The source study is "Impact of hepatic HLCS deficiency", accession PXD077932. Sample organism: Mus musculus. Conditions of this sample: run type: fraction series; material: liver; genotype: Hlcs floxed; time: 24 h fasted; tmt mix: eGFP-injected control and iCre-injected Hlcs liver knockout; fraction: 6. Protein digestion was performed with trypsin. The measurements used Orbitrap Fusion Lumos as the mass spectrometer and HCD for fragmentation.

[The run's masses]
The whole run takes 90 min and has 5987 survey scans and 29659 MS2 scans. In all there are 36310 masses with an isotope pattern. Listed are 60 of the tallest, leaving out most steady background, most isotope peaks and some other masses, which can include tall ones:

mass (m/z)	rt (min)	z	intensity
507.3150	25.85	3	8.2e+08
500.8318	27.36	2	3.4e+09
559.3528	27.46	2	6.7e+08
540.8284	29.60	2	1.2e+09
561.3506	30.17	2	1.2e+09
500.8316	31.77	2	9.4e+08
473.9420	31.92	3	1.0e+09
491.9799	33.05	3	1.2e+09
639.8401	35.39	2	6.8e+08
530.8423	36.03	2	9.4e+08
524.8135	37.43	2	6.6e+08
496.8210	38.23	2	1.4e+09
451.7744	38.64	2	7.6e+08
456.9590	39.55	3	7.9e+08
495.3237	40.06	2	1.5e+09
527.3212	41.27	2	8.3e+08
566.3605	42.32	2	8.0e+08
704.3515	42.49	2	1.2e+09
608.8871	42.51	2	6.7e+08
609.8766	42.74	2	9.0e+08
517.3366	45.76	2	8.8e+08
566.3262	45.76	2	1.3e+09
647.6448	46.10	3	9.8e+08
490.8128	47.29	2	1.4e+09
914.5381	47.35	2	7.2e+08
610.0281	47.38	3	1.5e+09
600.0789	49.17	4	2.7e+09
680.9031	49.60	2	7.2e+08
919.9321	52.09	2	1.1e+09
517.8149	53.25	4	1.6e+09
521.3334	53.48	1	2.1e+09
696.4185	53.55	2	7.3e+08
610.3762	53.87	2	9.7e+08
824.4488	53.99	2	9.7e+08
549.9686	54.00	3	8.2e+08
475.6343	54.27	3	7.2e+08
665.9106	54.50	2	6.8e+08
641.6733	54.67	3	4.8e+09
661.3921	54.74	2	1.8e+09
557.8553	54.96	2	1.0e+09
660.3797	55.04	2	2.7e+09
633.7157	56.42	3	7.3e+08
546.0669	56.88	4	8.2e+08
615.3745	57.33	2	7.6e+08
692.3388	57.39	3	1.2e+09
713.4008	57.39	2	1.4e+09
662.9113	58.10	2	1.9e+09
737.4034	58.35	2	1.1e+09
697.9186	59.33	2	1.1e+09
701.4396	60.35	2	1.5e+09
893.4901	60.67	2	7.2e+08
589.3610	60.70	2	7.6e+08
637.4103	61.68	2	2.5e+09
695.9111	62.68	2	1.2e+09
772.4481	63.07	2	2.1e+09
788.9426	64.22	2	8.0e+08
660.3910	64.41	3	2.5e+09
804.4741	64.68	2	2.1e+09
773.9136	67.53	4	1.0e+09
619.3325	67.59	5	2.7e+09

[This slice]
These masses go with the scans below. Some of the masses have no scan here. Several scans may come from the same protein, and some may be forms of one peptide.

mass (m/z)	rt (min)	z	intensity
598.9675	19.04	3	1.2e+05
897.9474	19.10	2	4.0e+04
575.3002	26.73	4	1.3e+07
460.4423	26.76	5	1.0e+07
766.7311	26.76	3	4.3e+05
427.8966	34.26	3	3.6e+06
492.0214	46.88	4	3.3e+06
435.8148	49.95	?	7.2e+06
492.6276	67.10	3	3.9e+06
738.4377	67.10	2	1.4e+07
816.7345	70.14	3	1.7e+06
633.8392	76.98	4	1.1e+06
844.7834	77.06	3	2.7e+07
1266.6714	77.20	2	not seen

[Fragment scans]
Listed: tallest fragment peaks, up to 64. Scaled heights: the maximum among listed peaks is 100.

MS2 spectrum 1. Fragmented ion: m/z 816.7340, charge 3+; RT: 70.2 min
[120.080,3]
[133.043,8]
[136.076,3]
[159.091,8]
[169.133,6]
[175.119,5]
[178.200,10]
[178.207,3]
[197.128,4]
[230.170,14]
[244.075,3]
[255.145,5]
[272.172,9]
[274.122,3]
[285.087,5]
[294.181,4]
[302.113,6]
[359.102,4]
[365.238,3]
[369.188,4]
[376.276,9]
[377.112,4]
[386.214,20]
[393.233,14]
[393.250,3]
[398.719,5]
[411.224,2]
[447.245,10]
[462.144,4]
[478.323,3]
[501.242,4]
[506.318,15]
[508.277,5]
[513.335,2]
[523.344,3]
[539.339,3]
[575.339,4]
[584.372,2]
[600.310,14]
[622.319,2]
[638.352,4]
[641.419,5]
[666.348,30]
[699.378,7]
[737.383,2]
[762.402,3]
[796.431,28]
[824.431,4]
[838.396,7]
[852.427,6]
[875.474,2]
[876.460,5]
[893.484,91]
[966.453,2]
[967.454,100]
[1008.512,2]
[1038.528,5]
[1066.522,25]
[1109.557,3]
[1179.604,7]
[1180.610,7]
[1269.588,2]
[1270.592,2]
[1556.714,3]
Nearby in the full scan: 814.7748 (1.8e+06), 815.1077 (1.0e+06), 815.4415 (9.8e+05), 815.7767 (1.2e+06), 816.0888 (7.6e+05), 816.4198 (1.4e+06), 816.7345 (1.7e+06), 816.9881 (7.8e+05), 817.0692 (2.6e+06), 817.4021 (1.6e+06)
Identified fragments:
mz,ion
133.043,imm. C(cam)
136.076,imm. Y
159.091,imm. W
169.133,internal PV-CO
175.119,y(1)
197.128,internal PV
230.170,tag ion
255.145,y(2)-NH3
272.172,y(2)
274.122,internal LC[Carbamidomethyl]
294.181,internal PPV
302.113,internal WD
359.102,internal C[Carbamidomethyl]TD-H2O
365.238,a(1)
369.188,y(3)-NH3
377.112,internal C[Carbamidomethyl]TD
386.214,y(3)
393.233,b(1)
393.250,internal PPVV
398.719,y(7)++
411.224,internal PVVD
447.245,y(8)++
462.144,internal C[Carbamidomethyl]WD
478.323,a(2)
501.242,y(4)
506.318,b(2)
508.277,internal PPVVD
600.310,y(5)
622.319,internal PPVVDN
638.352,a(3)
666.348,b(3)
699.378,y(6)
796.431,y(7)
824.431,a(4)
852.427,b(4)
875.474,y(8)-H2O
876.460,y(8)-NH3
893.484,y(8)
967.454,b(5)
1008.512,y(9)
1038.528,a(6)
1066.522,b(6)
1109.557,y(10)
1179.604,b(7)
1180.610,b(7) 13C
1269.588,y(11)
1270.592,y(11) 13C
Possible peptides:
- [TMT6plex]-YLC[Carbamidomethyl]WDVLC[Carbamidomethyl]TDPPVVDNPR 99%

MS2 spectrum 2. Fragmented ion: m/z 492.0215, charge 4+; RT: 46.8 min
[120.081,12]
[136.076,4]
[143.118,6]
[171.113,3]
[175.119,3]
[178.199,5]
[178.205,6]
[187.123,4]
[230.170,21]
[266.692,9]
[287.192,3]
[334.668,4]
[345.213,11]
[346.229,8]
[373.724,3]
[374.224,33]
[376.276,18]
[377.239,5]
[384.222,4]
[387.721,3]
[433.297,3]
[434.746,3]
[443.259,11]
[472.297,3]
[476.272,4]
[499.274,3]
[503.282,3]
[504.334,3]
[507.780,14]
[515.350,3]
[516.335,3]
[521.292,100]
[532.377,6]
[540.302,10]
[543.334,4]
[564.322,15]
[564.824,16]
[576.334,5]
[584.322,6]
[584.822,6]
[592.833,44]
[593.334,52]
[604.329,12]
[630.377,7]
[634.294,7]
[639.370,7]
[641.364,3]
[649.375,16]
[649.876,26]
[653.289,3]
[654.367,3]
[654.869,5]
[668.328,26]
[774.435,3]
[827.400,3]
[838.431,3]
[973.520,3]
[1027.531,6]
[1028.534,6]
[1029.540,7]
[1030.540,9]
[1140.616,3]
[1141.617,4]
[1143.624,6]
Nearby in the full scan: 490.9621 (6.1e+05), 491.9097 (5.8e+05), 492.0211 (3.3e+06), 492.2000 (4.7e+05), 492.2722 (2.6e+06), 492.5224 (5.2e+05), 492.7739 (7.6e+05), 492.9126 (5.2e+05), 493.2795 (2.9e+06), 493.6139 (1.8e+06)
Identified fragments:
mz,ion
120.081,imm. F
143.118,internal LG-CO
171.113,internal LG
230.170,tag ion
266.692,y(2)++
287.192,b(1)
346.229,a(2)
374.224,b(2)
376.276,y(1)
384.222,y(4)-NH3++
434.746,y(5)-NH3++
443.259,y(5)++
503.282,b(3)-H2O
507.780,y(6)++
515.350,y(2)-NH3
521.292,b(3)
532.377,y(2)
564.322,y(7)++
564.824,y(7)++ 13C
584.322,y(8)-NH3++
584.822,y(8)-NH3++ 13C
592.833,y(8)++
593.334,y(8)++ 13C
604.329,b(4)-CH4SO
630.377,y(3)-NH3
649.375,y(9)++
668.328,b(4)
774.435,b(6)-CH4SO
838.431,b(6)
Possible peptides:
- [TMT6plex]-GSFM[Oxidation]LGLETHDRK[TMT6plex] 99%

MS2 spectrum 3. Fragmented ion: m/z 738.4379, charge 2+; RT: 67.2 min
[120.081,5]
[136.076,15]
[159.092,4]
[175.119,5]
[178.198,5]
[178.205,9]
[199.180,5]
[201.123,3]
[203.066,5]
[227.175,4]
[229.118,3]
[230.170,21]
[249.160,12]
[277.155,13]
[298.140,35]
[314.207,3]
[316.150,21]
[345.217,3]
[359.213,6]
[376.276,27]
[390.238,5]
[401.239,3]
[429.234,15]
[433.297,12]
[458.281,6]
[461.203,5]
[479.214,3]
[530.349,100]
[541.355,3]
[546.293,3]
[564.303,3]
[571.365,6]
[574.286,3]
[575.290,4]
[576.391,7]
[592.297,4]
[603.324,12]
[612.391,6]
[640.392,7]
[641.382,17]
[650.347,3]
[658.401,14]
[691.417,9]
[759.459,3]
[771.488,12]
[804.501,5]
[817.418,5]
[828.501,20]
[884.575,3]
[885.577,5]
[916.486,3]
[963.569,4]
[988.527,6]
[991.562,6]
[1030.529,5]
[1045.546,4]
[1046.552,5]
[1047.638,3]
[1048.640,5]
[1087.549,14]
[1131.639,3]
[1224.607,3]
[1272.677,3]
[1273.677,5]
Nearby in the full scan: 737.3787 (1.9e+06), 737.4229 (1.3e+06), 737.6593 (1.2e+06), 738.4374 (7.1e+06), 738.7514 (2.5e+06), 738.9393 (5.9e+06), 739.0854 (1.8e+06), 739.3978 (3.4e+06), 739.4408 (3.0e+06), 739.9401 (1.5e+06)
Identified fragments:
mz,ion
136.076,imm. Y
199.180,internal LI-CO
201.123,internal SL
203.066,b(2)
227.175,internal LI
230.170,tag ion
249.160,internal IY-CO
277.155,internal IY
298.140,b(3)-H2O
314.207,internal SLI
316.150,b(3)
376.276,y(1)
390.238,internal LIY
401.239,a(4)
429.234,b(4)
433.297,y(2)
530.349,y(3)
564.303,a(5)
574.286,b(5)-H2O
592.297,b(5)
641.382,y(4)-NH3
771.488,y(5)
884.575,y(6)
1047.638,y(7)
Possible peptides:
- DSLIYLLQPGK[TMT6plex] 99%

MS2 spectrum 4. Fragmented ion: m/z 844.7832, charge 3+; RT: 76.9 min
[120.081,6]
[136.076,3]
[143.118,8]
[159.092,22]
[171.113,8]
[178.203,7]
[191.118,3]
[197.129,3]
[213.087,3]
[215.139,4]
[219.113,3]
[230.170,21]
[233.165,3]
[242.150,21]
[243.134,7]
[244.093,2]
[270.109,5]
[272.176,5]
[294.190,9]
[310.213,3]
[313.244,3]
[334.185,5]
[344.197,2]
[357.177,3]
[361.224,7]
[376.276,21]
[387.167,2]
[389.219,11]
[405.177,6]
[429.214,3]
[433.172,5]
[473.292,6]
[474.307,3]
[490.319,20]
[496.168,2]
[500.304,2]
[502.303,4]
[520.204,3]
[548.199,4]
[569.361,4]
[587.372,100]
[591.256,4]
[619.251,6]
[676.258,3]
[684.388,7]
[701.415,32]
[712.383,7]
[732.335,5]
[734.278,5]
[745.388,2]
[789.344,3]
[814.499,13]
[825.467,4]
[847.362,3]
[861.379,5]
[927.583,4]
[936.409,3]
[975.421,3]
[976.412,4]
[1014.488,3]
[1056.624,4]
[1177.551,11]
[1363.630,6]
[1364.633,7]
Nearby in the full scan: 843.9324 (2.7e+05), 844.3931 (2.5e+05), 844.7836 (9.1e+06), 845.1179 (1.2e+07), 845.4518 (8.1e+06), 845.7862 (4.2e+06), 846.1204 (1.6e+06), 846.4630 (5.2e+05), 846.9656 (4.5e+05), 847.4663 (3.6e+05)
Identified fragments:
mz,ion
120.081,imm. F
136.076,imm. Y
143.118,a(2)
159.092,imm. W
171.113,b(2)
191.118,internal AF-CO
213.087,internal DP
215.139,internal IE-CO
219.113,internal AF
230.170,tag ion
242.150,b(3)
243.134,internal IE
244.093,internal QD
270.109,internal PDG
294.190,y(3)++
357.177,internal IQD
361.224,a(4)
376.276,y(1)
389.219,b(4)
429.214,internal WIE
433.172,internal PDGY
473.292,y(2)-NH3
474.307,a(5)
490.319,y(2)
502.303,b(5)
569.361,y(3)-H2O
587.372,y(3)
619.251,internal PDGYW
684.388,y(4)-NH3
701.415,y(4)
732.335,internal PDGYWI
745.388,b(7)
814.499,y(5)
927.583,y(6)
1014.488,b(10)
1056.624,y(7)
1177.551,b(11)
1363.630,b(12)
1364.633,b(12) 13C
Possible peptides:
- GLAFIQDPDGYWIEILNPNK[TMT6plex] 99%

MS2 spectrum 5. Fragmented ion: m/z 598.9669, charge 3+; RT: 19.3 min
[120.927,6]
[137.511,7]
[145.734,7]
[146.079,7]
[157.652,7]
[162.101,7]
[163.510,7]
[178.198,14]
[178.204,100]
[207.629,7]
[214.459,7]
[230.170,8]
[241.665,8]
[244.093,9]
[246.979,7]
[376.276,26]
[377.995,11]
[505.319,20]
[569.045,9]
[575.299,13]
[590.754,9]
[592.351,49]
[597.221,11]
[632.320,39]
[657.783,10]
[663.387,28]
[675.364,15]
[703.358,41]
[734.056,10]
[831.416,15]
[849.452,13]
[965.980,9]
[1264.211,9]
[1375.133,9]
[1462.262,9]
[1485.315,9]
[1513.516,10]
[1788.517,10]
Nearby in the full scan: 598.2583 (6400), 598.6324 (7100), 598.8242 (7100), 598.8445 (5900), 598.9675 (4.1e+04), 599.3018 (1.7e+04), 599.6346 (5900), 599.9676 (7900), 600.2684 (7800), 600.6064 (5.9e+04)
Identified fragments:
mz,ion
230.170,tag ion
244.093,internal QD
376.276,y(1)
505.319,y(2)
575.299,b(4)
592.351,y(3)
632.320,b(5)
663.387,y(4)
675.364,a(6)
703.358,b(6)
831.416,b(7)
849.452,y(6)
Possible peptides:
- [TMT6plex]-GSSNGAQDGEASEK[TMT6plex] 99%

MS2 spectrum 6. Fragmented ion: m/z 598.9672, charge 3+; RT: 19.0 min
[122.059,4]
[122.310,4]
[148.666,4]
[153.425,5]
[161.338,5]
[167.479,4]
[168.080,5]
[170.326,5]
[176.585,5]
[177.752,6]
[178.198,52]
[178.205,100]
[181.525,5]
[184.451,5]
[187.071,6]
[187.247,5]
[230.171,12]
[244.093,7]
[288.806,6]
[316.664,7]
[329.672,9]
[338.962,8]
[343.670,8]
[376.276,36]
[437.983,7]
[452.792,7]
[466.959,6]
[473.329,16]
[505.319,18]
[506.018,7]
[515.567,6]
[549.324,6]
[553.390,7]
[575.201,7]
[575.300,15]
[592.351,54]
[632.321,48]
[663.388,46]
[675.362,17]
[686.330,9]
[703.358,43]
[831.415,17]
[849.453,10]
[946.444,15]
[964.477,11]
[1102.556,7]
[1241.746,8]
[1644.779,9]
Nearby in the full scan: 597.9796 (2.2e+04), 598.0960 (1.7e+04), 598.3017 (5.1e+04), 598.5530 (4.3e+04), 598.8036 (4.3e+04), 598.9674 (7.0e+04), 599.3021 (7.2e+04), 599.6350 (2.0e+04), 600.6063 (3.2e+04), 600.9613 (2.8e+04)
The same precursor as scan 5 and at about the same time. Recurring here: that scan's b(5), b(6), b(7), y(1), y(2), y(3), y(4) and y(6).
Identified fragments:
mz,ion
187.071,internal GE
230.171,tag ion
244.093,internal QD
376.276,y(1)
505.319,y(2)
575.300,b(4)
592.351,y(3)
632.321,b(5)
663.388,y(4)
675.362,a(6)
686.330,b(6)-NH3
703.358,b(6)
831.415,b(7)
849.453,y(6)
946.444,b(8)
964.477,y(7)
Possible peptides:
- [TMT6plex]-GSSNGAQDGEASEK[TMT6plex] 99%

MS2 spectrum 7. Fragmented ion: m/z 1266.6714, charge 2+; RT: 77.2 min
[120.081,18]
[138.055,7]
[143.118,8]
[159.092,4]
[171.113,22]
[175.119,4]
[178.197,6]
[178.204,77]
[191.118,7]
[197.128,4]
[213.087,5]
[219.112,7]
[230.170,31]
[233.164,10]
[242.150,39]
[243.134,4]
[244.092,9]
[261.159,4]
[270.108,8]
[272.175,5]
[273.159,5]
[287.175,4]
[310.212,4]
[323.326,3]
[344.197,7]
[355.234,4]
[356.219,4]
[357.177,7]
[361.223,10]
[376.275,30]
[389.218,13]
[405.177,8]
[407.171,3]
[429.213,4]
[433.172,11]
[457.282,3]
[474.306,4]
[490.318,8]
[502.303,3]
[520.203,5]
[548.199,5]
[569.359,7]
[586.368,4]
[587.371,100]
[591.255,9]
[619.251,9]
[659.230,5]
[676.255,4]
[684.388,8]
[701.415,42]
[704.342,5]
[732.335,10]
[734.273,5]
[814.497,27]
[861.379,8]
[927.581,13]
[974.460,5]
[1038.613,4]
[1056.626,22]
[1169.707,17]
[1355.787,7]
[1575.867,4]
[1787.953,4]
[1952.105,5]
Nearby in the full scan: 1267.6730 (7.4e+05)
The same neutral mass as scan 4, in a different charge state and at about the same time. Shared peaks include scan 4's b(5), y(1), y(2), y(3), y(4), y(5), y(6) and y(7).
Identified fragments:
mz,ion
120.081,imm. F
143.118,a(2)
159.092,imm. W
171.113,b(2)
191.118,internal AF-CO
213.087,internal DP
219.112,internal AF
230.170,tag ion
233.164,internal FI-CO
242.150,b(3)
243.134,internal IE
244.092,internal QD
261.159,internal FI
270.108,internal PDG
356.219,internal IEI
357.177,internal IQD
361.223,a(4)
376.275,y(1)
389.218,b(4)
407.171,internal GYW
429.213,internal WIE
433.172,internal PDGY
474.306,a(5)
490.318,y(2)
502.303,b(5)
569.359,y(3)-H2O
587.371,y(3)
619.251,internal PDGYW
684.388,y(4)-NH3
701.415,y(4)
732.335,internal PDGYWI
814.497,y(5)
927.581,y(6)
1038.613,y(7)-H2O
1056.626,y(7)
1169.707,y(8)
1355.787,y(9)
1575.867,y(11)
1787.953,y(13)
Possible peptides:
- GLAFIQDPDGYWIEILNPNK[TMT6plex] 99%

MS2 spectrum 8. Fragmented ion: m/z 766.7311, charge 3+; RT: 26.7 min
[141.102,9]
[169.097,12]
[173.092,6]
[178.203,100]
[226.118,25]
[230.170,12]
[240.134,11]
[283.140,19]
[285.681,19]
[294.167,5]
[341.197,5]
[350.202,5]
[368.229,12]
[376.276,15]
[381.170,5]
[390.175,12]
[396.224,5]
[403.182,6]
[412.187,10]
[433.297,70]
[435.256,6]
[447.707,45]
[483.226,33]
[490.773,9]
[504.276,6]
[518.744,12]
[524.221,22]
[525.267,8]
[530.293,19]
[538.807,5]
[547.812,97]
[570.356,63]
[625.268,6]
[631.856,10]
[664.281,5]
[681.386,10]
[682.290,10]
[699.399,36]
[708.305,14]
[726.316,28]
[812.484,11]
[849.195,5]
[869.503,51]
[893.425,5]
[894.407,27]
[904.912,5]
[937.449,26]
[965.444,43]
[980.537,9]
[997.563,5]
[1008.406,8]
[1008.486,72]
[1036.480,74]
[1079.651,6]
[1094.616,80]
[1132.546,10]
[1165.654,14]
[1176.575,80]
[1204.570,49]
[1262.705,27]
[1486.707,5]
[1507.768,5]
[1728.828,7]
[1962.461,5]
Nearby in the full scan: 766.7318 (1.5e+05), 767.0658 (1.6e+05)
Identified fragments:
mz,ion
141.102,internal PA-CO
169.097,internal PA
226.118,internal PQ
230.170,tag ion
240.134,internal PAA
283.140,internal PQG
285.681,y(3)++
294.167,b(2)
341.197,y(4)-H2O++
350.202,y(4)++
376.276,y(1)
396.224,internal PQGL
403.182,b(7)-H2O++
412.187,b(7)++
433.297,y(2)
435.256,y(6)++
447.707,b(8)++
483.226,b(9)++
490.773,y(7)-NH3++
518.744,b(10)++
524.221,b(4)
525.267,internal PQGLE
538.807,y(8)-H2O++
547.812,y(8)++
570.356,y(3)
625.268,b(5)
631.856,y(10)++
681.386,y(4)-H2O
699.399,y(4)
708.305,b(6)-H2O
726.316,b(6)
812.484,y(5)
869.503,y(6)
894.407,b(8)
937.449,a(9)
965.444,b(9)
980.537,y(7)-NH3
997.563,y(7)
1008.486,a(10)
1036.480,b(10)
1094.616,y(8)
1165.654,y(9)
1176.575,a(12)
1204.570,b(12)
1262.705,y(10)
1486.707,b(15)
1728.828,b(17)
Possible peptides:
- HRDDTTPAAAPAPQGLEHGK[TMT6plex] 99%

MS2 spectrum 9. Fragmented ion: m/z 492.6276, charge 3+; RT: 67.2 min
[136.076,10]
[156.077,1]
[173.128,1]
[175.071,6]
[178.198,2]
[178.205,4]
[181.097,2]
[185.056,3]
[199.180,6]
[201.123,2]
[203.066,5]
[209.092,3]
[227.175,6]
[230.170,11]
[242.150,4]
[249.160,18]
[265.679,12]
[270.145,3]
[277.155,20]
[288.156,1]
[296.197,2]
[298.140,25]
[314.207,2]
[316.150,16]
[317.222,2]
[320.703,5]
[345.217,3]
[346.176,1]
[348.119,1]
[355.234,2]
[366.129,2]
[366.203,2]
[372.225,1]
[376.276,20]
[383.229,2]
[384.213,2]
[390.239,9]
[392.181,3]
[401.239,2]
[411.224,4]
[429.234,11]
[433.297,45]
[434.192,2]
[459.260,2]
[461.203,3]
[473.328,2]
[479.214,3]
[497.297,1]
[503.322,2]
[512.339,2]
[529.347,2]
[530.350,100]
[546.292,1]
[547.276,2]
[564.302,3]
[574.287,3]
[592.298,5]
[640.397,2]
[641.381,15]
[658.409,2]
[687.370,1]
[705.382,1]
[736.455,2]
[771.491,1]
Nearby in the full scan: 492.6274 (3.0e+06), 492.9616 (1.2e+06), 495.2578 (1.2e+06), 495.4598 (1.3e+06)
The same neutral mass as scan 3, in a different charge state and at about the same time. Shared peaks include that scan's b(2), b(3), b(4), b(5), y(1), y(2), y(3) and y(5).
Identified fragments:
mz,ion
136.076,imm. Y
173.128,internal SL-CO
175.071,a(2)
185.056,b(2)-H2O
199.180,internal LI-CO
201.123,internal SL
203.066,b(2)
227.175,internal LI
230.170,tag ion
242.150,internal LQ
249.160,internal IY-CO
265.679,y(3)++
277.155,internal IY
288.156,a(3)
296.197,internal SLI-H2O
298.140,b(3)-H2O
314.207,internal SLI
316.150,b(3)
355.234,internal LLQ
376.276,y(1)
390.239,internal LIY
401.239,a(4)
411.224,b(4)-H2O
429.234,b(4)
433.297,y(2)
503.322,internal LIYL
512.339,y(3)-H2O
530.350,y(3)
564.302,a(5)
574.287,b(5)-H2O
592.298,b(5)
640.397,y(4)-H2O
641.381,y(4)-NH3
658.409,y(4)
687.370,b(6)-H2O
705.382,b(6)
771.491,y(5)
Possible peptides:
- DSLIYLLQPGK[TMT6plex] 99%

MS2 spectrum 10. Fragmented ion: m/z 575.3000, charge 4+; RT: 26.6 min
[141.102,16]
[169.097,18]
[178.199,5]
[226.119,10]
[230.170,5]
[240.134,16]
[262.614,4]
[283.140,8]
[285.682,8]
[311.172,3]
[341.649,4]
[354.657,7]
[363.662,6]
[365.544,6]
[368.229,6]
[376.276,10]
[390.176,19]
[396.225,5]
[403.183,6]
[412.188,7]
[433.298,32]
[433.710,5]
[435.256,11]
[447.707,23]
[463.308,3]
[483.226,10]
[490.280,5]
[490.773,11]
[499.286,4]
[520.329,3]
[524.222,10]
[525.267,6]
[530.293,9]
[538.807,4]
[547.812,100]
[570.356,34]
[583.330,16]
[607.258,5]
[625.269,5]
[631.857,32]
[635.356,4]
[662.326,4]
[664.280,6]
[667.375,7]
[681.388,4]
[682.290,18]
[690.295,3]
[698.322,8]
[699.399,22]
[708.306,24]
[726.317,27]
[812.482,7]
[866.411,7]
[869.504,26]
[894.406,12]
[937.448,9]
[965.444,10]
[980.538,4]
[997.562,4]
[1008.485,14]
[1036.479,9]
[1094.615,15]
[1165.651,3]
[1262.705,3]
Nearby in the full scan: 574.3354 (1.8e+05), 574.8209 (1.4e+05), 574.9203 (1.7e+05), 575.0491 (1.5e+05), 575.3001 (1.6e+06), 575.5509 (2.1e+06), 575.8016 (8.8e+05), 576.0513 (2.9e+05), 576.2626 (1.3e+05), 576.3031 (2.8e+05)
Same neutral mass as scan 8, in a different charge state and at about the same time. Recurring here: scan 8's y(6), y(6)++, y(7), y(8), y(8)++, y(9), y(10) and y(10)++.
Identified fragments:
mz,ion
141.102,internal PA-CO
169.097,internal PA
226.119,internal PQ
230.170,tag ion
240.134,internal PAA
262.614,b(4)++
283.140,internal PQG
285.682,y(3)++
311.172,internal PAAA
354.657,b(6)-H2O++
363.662,b(6)++
365.544,y(8)+++
376.276,y(1)
396.225,internal PQGL
403.183,b(7)-H2O++
412.188,b(7)++
433.298,y(2)
435.256,y(6)++
447.707,b(8)++
483.226,b(9)++
490.280,y(7)-H2O++
490.773,y(7)-NH3++
499.286,y(7)++
524.222,b(4)
525.267,internal PQGLE
538.807,y(8)-H2O++
547.812,y(8)++
570.356,y(3)
583.330,y(9)++
607.258,b(5)-H2O
625.269,b(5)
631.857,y(10)++
662.326,internal PQGLEH
667.375,y(11)++
681.388,y(4)-H2O
698.322,a(6)
699.399,y(4)
708.306,b(6)-H2O
726.317,b(6)
812.482,y(5)
866.411,a(8)
869.504,y(6)
894.406,b(8)
937.448,a(9)
965.444,b(9)
980.538,y(7)-NH3
997.562,y(7)
1008.485,a(10)
1036.479,b(10)
1094.615,y(8)
1165.651,y(9)
1262.705,y(10)
Possible peptides:
- HRDDTTPAAAPAPQGLEHGK[TMT6plex] 99%

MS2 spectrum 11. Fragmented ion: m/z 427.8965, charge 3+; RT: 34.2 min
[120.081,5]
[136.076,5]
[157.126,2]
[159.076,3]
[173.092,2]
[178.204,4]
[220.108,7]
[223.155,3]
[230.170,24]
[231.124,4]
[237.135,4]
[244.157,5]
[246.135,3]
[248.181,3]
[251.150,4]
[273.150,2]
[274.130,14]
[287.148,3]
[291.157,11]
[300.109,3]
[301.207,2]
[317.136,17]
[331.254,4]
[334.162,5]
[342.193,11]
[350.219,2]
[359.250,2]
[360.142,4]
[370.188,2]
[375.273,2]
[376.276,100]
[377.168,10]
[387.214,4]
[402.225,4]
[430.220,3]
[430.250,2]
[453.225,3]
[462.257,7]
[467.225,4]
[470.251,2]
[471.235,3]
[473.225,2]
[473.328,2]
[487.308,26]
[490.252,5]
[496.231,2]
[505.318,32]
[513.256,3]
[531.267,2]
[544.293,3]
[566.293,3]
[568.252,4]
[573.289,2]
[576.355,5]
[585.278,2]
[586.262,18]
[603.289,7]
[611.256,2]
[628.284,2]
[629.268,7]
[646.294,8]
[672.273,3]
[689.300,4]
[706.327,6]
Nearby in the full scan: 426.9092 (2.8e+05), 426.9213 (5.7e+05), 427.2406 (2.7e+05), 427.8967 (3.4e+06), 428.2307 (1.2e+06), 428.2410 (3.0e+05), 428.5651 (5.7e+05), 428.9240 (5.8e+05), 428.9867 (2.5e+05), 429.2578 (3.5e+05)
Identified fragments:
mz,ion
230.170,tag ion
244.157,y(2)-H2O++
301.207,b(1)
359.250,y(1)-NH3
376.276,y(1)
487.308,y(2)-H2O
505.318,y(2)
576.355,y(3)
706.327,b(4)
Possible peptides:
- [TMT6plex]-AM[Oxidation]EEAEK[TMT6plex] 95%

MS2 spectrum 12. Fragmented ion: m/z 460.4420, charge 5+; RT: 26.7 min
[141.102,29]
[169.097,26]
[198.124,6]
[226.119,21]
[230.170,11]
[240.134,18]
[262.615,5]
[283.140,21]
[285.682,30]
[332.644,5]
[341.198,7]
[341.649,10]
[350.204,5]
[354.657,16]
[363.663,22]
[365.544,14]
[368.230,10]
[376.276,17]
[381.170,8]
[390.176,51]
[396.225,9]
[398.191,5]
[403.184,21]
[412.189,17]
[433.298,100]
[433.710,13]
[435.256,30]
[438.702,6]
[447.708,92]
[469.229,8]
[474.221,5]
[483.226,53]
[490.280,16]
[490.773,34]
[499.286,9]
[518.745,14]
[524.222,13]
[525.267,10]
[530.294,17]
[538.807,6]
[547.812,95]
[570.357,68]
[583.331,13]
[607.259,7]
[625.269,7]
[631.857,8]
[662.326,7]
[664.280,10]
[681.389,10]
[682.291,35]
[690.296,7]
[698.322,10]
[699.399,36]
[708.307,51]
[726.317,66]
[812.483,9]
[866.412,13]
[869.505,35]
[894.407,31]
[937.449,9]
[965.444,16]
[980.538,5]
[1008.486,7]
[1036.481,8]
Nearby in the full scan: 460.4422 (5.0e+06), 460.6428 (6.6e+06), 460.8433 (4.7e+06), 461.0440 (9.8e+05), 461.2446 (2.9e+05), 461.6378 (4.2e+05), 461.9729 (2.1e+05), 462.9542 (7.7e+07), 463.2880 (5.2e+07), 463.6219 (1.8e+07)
The same neutral mass as scan 8, at another charge and at about the same time. Shared peaks include scan 8's y(3)++, y(4), y(4)++, y(5), y(6), y(6)++, y(8)++ and y(10)++.
Identified fragments:
mz,ion
141.102,internal PA-CO
169.097,internal PA
198.124,internal PQ-CO
226.119,internal PQ
230.170,tag ion
240.134,internal PAA
262.615,b(4)++
283.140,internal PQG
285.682,y(3)++
341.198,y(4)-H2O++
350.204,y(4)++
354.657,b(6)-H2O++
363.663,b(6)++
365.544,y(8)+++
376.276,y(1)
396.225,internal PQGL
403.184,b(7)-H2O++
412.189,b(7)++
433.298,y(2)
435.256,y(6)++
438.702,b(8)-H2O++
447.708,b(8)++
474.221,b(9)-H2O++
483.226,b(9)++
490.280,y(7)-H2O++
490.773,y(7)-NH3++
499.286,y(7)++
518.745,b(10)++
524.222,b(4)
525.267,internal PQGLE
538.807,y(8)-H2O++
547.812,y(8)++
570.357,y(3)
583.331,y(9)++
607.259,b(5)-H2O
625.269,b(5)
631.857,y(10)++
662.326,internal PQGLEH
681.389,y(4)-H2O
698.322,a(6)
699.399,y(4)
708.307,b(6)-H2O
726.317,b(6)
812.483,y(5)
866.412,a(8)
869.505,y(6)
894.407,b(8)
937.449,a(9)
965.444,b(9)
980.538,y(7)-NH3
1008.486,a(10)
1036.481,b(10)
Possible peptides:
- HRDDTTPAAAPAPQGLEHGK[TMT6plex] 99%

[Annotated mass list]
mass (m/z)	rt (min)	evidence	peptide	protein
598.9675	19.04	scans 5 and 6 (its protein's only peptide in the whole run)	[TMT6plex]-GSSNGAQDGEASEK[TMT6plex]	Mettl16 (rests on one peptide)
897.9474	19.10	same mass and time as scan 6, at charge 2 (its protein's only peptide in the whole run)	[TMT6plex]-GSSNGAQDGEASEK[TMT6plex]	Mettl16 (rests on one peptide)
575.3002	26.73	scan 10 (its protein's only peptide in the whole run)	HRDDTTPAAAPAPQGLEHGK[TMT6plex]	Gfer (rests on one peptide)
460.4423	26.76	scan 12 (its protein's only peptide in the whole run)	HRDDTTPAAAPAPQGLEHGK[TMT6plex]	Gfer (rests on one peptide)
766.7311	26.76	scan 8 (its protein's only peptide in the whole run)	HRDDTTPAAAPAPQGLEHGK[TMT6plex]	Gfer (rests on one peptide)
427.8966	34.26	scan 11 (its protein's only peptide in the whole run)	[TMT6plex]-AM[Oxidation]EEAEK[TMT6plex]	Cbarp (rests on one peptide)
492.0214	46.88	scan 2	[TMT6plex]-GSFM[Oxidation]LGLETHDRK[TMT6plex]	Cops5
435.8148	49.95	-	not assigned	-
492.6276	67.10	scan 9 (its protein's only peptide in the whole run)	DSLIYLLQPGK[TMT6plex]	Tpk1 (rests on one peptide)
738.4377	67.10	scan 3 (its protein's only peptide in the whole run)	DSLIYLLQPGK[TMT6plex]	Tpk1 (rests on one peptide)
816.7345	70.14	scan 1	[TMT6plex]-YLC[Carbamidomethyl]WDVLC[Carbamidomethyl]TDPPVVDNPR	Man2b1
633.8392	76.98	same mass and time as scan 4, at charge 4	GLAFIQDPDGYWIEILNPNK[TMT6plex]	Glo1
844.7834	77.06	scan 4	GLAFIQDPDGYWIEILNPNK[TMT6plex]	Glo1
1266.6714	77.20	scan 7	GLAFIQDPDGYWIEILNPNK[TMT6plex]	Glo1